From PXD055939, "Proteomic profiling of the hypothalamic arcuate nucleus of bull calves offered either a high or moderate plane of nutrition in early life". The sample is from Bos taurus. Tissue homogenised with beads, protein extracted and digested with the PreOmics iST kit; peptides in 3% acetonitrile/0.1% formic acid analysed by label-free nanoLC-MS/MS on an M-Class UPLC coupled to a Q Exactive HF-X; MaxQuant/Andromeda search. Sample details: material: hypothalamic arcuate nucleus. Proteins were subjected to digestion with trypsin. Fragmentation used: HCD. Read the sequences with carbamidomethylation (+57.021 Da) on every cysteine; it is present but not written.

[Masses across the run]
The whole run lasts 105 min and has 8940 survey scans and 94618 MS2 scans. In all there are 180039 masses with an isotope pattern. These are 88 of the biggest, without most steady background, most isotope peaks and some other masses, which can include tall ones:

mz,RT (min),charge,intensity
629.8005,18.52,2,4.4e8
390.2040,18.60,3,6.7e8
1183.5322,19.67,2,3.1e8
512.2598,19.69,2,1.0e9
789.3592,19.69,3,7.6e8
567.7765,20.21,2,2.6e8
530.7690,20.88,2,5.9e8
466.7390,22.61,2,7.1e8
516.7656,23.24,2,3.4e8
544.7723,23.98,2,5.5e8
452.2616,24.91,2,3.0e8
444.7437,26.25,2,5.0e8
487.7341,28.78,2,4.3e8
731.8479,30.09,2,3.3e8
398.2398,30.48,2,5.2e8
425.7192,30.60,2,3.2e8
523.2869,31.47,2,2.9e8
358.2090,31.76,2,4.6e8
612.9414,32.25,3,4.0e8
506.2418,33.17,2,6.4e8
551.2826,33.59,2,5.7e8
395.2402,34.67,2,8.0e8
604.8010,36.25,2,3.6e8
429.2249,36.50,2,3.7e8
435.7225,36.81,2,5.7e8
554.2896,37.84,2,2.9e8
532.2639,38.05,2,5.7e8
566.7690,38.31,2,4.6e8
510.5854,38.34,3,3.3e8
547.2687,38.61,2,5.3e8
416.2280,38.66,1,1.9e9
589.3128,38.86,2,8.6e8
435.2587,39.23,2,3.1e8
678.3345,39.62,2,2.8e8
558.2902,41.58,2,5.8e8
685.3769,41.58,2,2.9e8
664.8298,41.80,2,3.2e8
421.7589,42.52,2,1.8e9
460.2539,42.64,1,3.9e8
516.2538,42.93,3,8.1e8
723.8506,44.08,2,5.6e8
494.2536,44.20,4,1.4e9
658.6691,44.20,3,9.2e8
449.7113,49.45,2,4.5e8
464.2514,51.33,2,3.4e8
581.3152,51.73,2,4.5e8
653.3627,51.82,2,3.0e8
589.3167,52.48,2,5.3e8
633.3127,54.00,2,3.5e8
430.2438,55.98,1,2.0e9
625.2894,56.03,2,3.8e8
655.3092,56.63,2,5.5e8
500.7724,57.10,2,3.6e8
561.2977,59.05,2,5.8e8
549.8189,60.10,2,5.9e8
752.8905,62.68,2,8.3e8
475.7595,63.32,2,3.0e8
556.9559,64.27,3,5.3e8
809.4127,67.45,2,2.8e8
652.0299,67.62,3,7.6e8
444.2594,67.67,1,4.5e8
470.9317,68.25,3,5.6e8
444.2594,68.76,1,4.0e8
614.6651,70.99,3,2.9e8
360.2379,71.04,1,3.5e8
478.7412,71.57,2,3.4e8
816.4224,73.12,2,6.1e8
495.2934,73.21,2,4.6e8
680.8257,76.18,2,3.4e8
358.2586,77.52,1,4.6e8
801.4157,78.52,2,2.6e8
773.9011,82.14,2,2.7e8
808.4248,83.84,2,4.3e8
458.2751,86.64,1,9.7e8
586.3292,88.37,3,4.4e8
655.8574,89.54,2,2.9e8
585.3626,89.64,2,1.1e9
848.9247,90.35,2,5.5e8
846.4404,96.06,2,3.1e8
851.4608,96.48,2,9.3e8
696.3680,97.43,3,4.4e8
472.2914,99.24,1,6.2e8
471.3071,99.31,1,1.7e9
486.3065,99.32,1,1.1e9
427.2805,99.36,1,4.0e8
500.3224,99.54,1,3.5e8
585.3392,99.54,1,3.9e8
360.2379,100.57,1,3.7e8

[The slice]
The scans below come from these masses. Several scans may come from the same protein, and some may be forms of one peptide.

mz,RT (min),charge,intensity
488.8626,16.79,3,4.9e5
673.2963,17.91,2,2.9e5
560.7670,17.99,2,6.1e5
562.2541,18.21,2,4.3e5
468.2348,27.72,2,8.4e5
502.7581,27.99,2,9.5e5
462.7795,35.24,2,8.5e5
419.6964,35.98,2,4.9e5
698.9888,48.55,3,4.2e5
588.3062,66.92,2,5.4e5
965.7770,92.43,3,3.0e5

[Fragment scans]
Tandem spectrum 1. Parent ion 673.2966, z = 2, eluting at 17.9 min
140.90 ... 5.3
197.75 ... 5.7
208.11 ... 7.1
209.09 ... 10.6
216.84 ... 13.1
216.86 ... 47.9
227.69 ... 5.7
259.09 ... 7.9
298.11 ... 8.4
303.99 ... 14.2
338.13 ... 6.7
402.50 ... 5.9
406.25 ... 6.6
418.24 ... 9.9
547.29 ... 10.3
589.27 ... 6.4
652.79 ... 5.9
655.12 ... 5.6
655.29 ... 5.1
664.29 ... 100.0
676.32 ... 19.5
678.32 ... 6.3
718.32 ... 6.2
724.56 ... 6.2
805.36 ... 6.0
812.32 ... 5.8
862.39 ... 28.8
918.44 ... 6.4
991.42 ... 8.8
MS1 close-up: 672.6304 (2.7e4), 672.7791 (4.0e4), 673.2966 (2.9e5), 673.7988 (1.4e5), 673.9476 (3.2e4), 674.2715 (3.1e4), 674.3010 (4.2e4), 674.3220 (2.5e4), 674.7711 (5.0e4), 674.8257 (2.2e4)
Sequence: QPEEGEEESGVR, probability 0.99
Protein: Transmembrane protein 63C (TMEM63C, F1N285)
Peak identities: 208.11 = b2-18, 209.09 = b2-17, 259.09 = EE internal, 338.13 = b3-17, 418.24 = y4, 547.29 = y5, 664.29 = prec-18(2+), 676.32 = y6, 805.36 = y7, 862.39 = y8, 991.42 = y9

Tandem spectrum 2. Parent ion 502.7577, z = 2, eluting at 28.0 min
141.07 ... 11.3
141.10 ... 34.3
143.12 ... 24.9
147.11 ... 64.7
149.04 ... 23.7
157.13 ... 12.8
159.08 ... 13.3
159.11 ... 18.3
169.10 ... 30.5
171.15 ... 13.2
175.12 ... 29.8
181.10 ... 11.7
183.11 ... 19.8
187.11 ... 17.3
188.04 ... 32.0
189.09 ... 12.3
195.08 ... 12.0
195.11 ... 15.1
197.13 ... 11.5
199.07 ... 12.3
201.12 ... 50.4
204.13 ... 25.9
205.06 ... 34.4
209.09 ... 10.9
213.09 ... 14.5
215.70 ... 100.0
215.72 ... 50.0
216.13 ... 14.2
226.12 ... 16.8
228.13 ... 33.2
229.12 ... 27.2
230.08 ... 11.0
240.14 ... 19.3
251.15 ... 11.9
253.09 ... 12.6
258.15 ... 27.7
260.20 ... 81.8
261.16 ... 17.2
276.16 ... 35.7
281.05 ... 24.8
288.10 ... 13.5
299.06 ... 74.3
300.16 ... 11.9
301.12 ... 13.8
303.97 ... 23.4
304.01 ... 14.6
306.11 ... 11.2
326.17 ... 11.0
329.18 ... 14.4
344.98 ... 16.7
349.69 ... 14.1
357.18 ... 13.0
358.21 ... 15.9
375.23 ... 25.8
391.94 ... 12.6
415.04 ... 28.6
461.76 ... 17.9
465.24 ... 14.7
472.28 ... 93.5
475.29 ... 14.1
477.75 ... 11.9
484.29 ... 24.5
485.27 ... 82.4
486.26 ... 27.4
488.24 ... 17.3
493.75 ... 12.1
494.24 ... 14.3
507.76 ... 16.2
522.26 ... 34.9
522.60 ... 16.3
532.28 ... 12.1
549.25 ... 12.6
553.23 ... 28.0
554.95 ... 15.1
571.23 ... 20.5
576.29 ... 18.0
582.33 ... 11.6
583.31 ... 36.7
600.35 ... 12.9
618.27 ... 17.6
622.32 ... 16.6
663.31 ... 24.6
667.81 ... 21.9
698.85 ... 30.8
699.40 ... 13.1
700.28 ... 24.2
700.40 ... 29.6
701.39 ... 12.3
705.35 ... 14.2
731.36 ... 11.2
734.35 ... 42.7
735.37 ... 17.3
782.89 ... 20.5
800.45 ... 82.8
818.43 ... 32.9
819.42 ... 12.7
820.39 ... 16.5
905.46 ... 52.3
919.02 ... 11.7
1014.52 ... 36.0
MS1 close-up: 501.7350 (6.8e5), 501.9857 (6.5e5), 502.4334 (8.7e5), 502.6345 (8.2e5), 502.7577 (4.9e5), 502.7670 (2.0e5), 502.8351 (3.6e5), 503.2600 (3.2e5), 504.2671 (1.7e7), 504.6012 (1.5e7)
Sequence: GM(+15.99)TVQPDLK, probability 0.99
Protein: NIPA like domain containing 3 (NIPAL3, E1BLE7)
Peak identities: 141.07 = b2-64, 147.11 = y1, 205.06 = b2, 260.20 = y2, 288.10 = b3-18, 306.11 = b3, 326.17 = PDL internal, 329.18 = TVQ internal, 375.23 = y3, 465.24 = y8-18(2+), 472.28 = y4, 493.75 = prec-18(2+), 494.24 = prec-17(2+), 582.33 = y5-18, 583.31 = y5-17, 600.35 = y5, 699.40 = y6, 800.45 = y7

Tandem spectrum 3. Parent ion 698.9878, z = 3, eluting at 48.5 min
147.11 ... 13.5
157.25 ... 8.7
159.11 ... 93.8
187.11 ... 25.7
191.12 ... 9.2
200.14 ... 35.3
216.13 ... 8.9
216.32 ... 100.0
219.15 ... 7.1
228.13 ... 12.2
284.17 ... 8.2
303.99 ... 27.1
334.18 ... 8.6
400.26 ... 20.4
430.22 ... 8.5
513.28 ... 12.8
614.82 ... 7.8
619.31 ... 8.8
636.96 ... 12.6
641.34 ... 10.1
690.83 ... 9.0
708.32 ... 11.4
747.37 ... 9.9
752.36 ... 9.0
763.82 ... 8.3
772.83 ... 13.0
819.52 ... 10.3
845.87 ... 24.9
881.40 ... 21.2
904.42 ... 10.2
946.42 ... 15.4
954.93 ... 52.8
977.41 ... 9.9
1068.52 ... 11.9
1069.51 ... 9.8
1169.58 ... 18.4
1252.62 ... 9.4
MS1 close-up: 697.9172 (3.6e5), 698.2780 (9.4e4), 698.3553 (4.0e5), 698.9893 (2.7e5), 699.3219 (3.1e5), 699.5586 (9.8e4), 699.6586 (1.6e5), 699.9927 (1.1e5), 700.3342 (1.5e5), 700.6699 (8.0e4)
Sequence: SVFAFEHSEEYQQTQHK, probability 0.90
Protein: Transcription factor 25 (TCF25, F1MYH7)
Peak identities: 147.11 = y1, 159.11 = a2, 187.11 = b2, 284.17 = y2, 334.18 = b3, 513.28 = y4, 636.96 = y15(3+), 641.34 = y5, 752.36 = y6-17, 763.82 = y12-17(2+), 845.87 = y13(2+), 881.40 = y14(2+), 946.42 = y15-17(2+), 954.93 = y15(2+)

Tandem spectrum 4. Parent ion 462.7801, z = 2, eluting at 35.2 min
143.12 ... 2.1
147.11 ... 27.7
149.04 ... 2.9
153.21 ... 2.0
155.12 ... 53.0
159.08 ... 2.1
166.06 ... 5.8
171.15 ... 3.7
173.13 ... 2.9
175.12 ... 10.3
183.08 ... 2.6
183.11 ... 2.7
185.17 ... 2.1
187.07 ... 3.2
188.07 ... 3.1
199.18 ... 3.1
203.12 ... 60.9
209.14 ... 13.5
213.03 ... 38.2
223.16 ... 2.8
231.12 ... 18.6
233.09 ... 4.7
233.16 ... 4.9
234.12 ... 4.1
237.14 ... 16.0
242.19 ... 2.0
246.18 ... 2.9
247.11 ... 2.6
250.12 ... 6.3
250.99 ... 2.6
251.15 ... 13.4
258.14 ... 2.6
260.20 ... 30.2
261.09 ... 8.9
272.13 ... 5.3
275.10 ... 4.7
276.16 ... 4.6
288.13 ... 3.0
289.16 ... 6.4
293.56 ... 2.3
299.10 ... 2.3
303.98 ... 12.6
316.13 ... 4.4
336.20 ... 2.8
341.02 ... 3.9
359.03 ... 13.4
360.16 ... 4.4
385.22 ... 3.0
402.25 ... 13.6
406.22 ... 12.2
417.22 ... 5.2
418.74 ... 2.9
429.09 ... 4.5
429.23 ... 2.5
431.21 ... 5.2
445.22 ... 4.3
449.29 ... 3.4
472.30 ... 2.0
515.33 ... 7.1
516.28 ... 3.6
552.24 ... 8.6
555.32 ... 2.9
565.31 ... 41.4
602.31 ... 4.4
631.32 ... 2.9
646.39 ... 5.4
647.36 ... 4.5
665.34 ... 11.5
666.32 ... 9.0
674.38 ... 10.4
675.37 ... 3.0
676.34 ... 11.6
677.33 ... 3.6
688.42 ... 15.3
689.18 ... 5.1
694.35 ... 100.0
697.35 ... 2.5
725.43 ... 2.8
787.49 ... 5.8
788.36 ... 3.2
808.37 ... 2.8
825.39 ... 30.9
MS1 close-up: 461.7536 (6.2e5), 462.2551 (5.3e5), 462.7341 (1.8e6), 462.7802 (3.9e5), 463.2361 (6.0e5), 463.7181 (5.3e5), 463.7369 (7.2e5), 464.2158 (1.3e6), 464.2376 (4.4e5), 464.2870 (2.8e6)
Sequence: HVVLSEIK, probability 0.99
Protein: Transcription factor 25 (TCF25, F1MYH7)
Peak identities: 147.11 = y1, 209.14 = a2, 237.14 = b2, 242.19 = y2-18, 260.20 = y2, 336.20 = b3, 449.29 = b4, 647.36 = b6-18, 688.42 = y6, 787.49 = y7

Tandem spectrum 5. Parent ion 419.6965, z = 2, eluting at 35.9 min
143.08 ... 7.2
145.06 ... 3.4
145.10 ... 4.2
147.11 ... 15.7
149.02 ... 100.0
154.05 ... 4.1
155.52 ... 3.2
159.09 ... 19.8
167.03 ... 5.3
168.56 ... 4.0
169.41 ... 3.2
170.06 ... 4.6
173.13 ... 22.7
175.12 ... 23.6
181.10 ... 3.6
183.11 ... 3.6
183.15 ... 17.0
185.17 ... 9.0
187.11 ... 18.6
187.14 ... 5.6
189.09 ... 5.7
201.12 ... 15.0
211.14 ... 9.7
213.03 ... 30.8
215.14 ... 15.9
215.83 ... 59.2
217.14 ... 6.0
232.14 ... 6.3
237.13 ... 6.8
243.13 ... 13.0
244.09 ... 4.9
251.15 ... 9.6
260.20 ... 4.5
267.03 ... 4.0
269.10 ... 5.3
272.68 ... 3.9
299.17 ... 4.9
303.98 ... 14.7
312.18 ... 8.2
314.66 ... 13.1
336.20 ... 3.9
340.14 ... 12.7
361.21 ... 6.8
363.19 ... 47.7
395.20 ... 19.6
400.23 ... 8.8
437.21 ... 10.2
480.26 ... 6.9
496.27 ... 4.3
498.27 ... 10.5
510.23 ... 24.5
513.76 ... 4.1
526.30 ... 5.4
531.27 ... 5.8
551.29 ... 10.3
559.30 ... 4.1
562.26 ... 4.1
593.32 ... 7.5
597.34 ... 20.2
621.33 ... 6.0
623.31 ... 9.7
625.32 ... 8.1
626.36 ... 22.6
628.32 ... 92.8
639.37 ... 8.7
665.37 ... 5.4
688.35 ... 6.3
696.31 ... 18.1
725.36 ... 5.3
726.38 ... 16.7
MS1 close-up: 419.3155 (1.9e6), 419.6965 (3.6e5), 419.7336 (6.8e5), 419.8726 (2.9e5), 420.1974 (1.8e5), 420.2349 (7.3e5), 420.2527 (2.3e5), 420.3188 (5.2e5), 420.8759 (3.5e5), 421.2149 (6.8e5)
Sequence: AAWDYGR, probability 0.90
Protein: Transmembrane protein 63C (TMEM63C, F1N285)
Peak identities: 143.08 = b2, 159.09 = immonium W, 175.12 = y1, 232.14 = y2, 340.14 = y5-17(2+), 395.20 = y3, 510.23 = y4, 696.31 = y5

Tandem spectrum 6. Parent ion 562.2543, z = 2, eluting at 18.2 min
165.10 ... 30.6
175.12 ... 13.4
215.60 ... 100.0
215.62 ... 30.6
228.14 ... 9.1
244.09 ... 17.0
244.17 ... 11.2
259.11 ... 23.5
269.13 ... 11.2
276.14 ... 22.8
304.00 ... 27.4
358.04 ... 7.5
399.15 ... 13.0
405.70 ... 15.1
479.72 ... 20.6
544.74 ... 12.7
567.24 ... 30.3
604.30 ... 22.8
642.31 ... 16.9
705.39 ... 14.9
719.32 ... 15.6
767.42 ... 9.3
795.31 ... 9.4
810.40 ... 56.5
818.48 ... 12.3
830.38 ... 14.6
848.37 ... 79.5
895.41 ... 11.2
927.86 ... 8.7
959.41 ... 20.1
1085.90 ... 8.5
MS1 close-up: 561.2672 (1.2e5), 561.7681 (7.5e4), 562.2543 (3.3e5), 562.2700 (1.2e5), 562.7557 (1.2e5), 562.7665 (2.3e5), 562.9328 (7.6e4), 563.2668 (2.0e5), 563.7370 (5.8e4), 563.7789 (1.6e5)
Sequence: FQEDQETAR, probability 0.99
Protein: Transcription factor 25 (TCF25, F1MYH7)
Peak identities: 175.12 = y1, 259.11 = b2-17, 276.14 = b2, 479.72 = y8-18(2+), 604.30 = y5, 719.32 = y6, 848.37 = y7, 959.41 = y8-17

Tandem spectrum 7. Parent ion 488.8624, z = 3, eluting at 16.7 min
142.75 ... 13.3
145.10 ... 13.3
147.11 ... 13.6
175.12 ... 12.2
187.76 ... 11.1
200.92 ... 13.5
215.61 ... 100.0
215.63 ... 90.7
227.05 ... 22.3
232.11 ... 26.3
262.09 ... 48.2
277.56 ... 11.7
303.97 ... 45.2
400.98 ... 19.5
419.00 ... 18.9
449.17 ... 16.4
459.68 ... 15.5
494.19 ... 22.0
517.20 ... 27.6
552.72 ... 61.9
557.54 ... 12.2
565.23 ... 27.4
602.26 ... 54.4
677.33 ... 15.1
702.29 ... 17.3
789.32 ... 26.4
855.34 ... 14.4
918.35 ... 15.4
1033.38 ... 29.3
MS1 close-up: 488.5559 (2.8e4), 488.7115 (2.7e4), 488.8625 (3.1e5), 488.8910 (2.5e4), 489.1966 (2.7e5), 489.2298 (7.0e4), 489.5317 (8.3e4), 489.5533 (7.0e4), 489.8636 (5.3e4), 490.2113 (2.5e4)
Sequence: unknown

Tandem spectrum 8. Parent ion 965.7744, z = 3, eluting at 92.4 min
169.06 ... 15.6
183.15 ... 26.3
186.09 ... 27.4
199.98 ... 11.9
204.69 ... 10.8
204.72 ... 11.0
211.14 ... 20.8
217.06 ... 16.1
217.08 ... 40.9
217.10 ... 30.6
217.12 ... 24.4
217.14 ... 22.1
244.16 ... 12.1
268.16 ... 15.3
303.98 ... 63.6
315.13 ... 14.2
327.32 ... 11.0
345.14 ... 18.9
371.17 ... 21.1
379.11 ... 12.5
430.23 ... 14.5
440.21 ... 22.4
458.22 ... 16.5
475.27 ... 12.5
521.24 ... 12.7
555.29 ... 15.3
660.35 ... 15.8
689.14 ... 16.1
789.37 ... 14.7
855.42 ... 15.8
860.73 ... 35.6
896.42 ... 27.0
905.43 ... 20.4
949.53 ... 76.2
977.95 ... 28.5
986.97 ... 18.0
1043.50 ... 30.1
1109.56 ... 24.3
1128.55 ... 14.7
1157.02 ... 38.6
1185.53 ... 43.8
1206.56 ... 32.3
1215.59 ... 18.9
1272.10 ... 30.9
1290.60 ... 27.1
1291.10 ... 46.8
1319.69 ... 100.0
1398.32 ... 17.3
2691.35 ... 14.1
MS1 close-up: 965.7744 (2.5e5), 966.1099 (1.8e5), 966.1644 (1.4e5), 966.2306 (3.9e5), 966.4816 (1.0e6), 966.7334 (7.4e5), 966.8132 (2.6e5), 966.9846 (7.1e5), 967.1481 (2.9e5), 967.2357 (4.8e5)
Sequence: GQEPLGPGALQFVLHDDDDVEEECPK as its M+1 isotope, probability 0.60
Protein: Transcription factor 25 (TCF25, F1MYH7), if the peptide is right
Peak identities: 169.06 = b2-17, 186.09 = b2, 244.16 = y2, 315.13 = b3, 860.73 = y23(3+), 1043.50 = b20-18(2+), 1157.02 = y20(2+), 1185.53 = y21(2+), 1290.60 = y23(2+), 1291.10 = y23(2+)+i

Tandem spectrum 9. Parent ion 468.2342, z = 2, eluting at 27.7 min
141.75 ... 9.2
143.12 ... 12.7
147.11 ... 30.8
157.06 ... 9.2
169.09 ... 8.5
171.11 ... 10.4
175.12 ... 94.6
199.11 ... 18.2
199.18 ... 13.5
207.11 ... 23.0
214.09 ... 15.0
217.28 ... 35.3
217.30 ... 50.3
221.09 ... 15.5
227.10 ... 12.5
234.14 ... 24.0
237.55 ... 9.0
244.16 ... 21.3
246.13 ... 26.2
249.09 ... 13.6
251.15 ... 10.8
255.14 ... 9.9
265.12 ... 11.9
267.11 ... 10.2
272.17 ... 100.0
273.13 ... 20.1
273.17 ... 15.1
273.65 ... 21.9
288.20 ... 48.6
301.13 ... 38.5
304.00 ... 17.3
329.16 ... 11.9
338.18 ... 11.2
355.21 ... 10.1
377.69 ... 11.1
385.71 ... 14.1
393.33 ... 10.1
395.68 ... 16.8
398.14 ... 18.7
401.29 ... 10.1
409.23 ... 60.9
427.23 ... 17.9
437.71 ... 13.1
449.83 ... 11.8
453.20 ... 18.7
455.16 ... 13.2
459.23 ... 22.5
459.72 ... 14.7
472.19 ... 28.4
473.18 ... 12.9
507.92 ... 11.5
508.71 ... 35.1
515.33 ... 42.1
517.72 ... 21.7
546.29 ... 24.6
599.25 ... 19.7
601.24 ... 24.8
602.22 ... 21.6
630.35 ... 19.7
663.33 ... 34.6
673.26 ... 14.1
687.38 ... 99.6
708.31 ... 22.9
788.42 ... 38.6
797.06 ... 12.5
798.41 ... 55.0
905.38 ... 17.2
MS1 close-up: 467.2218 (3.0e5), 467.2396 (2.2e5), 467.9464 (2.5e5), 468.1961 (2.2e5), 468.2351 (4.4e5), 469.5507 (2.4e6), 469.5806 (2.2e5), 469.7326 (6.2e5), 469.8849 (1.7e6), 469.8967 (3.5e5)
Sequence: M(+15.99)TGDNIIR, probability 0.99
Protein: NIPA like domain containing 3 (NIPAL3, E1BLE7)
Peak identities: 175.12 = y1, 221.09 = a2, 249.09 = b2, 288.20 = y2, 385.71 = y7-18(2+), 401.29 = y3, 459.23 = prec-18(2+), 459.72 = prec-17(2+), 515.33 = y4, 630.35 = y5, 687.38 = y6, 788.42 = y7
Probable second peptide in the scan: HYNGEAYEDDEHHPR/4 at m/z 467.95, with 272.17 = y2, 301.13 = b2, 409.23 = y3, 472.19 = b4, 546.29 = y4, 601.24 = b5, 905.38 = y7

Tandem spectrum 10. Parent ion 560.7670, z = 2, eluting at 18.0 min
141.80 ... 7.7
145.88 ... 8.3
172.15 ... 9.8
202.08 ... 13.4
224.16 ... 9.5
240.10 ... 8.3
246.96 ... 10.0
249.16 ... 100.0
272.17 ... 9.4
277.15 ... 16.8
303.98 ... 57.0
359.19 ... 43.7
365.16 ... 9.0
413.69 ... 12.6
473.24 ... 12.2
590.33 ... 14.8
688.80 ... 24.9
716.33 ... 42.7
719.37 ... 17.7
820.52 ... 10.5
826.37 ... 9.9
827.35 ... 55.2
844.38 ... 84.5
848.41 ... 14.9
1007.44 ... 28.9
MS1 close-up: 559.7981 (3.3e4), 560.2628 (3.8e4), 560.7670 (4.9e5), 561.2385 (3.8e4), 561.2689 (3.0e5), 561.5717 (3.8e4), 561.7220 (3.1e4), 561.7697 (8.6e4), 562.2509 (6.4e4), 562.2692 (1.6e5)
Sequence: LYQDQNPDK, probability 0.99
Protein: Guanine nucleotide-binding protein subunit alpha-14 (GNA14, P38408)
Peak identities: 249.16 = a2, 277.15 = b2, 359.19 = y3, 413.69 = y7-18(2+), 473.24 = y4, 716.33 = y6, 826.37 = y7-18, 827.35 = y7-17, 844.38 = y7, 1007.44 = y8

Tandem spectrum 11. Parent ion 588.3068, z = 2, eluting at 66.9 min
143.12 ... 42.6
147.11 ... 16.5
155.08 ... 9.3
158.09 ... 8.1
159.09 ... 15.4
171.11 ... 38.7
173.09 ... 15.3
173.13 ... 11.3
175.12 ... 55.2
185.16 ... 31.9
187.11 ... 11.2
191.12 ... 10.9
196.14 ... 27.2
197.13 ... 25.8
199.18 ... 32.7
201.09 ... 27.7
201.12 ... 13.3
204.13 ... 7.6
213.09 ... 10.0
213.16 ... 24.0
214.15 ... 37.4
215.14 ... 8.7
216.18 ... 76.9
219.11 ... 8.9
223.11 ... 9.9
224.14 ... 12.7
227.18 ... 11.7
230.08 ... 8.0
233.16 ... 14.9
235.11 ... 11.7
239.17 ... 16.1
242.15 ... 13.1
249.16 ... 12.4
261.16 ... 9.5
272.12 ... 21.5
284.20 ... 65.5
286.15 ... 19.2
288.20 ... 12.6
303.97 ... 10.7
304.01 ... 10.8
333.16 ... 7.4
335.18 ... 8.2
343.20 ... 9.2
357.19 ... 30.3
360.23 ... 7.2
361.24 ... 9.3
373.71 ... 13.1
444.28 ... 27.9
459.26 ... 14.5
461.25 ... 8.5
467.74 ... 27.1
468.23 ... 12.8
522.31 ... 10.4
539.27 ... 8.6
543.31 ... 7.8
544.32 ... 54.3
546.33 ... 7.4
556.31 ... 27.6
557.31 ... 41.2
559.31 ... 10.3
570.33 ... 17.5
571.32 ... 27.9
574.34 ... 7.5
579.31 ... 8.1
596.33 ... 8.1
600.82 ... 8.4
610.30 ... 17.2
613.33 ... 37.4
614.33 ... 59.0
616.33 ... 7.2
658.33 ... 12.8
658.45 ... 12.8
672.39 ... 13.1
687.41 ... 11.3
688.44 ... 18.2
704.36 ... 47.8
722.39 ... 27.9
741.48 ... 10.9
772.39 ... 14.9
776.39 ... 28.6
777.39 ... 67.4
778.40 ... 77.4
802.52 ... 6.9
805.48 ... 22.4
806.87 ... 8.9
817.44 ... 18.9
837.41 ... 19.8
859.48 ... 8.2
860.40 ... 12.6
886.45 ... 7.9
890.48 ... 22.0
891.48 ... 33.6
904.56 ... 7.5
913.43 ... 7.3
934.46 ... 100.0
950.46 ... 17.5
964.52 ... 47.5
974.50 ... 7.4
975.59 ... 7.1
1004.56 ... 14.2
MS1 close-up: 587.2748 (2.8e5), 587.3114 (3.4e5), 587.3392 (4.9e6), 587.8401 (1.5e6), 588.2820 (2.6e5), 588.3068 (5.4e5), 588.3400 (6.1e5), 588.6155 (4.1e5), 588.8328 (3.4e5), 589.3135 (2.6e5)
Sequence: QLPDAEFLSR, probability 0.98
Protein: Prostaglandin G/H synthase 1 (PTGS1, O62664)
Peak identities: 158.09 = y1-17, 175.12 = y1, 214.15 = a2, 224.14 = b2-18, 242.15 = b2, 467.74 = y8(2+), 522.31 = y4, 579.31 = prec-18(2+), 722.39 = y6, 837.41 = y7, 934.46 = y8
Probable second peptide in the scan: LVFLGEQSVGK/2 at m/z 588.84, with 147.11 = y1, 204.13 = y2, 213.16 = b2, 360.23 = b3, 704.36 = y7, 817.44 = y8, 964.52 = y9

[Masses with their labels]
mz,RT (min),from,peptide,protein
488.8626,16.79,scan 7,unassigned,-
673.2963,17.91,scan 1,QPEEGEEESGVR,TMEM63C
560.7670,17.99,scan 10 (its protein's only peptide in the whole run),LYQDQNPDK,GNA14 (rests on one peptide)
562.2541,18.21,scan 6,FQEDQETAR,TCF25
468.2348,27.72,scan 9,M(+15.99)TGDNIIR,NIPAL3
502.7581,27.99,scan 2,GM(+15.99)TVQPDLK,NIPAL3
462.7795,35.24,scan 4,HVVLSEIK,TCF25
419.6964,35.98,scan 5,AAWDYGR,TMEM63C
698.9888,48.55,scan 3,SVFAFEHSEEYQQTQHK,TCF25
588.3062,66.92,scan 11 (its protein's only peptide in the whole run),QLPDAEFLSR,PTGS1 (rests on one peptide)
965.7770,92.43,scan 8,GQEPLGPGALQFVLHDDDDVEEECPK as its M+1 isotope (uncertain),"TCF25, if the peptide is right"

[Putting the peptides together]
- Scans 1 and 5: 2 peptides of Transmembrane protein 63C (TMEM63C, F1N285). These scans cover residues 62-68 and 769-780 of its 804 residues.
- Scans 2 and 9: 2 peptides of NIPA like domain containing 3 (NIPAL3, E1BLE7). These scans cover residues 162-169 and 349-357 of its 406 residues.
- Scans 3, 4 and 6: 3 peptides of Transcription factor 25 (TCF25, F1MYH7). These scans cover residues 246-262, 298-306 and 558-565 of its 676 residues. Scan 8 may belong here too.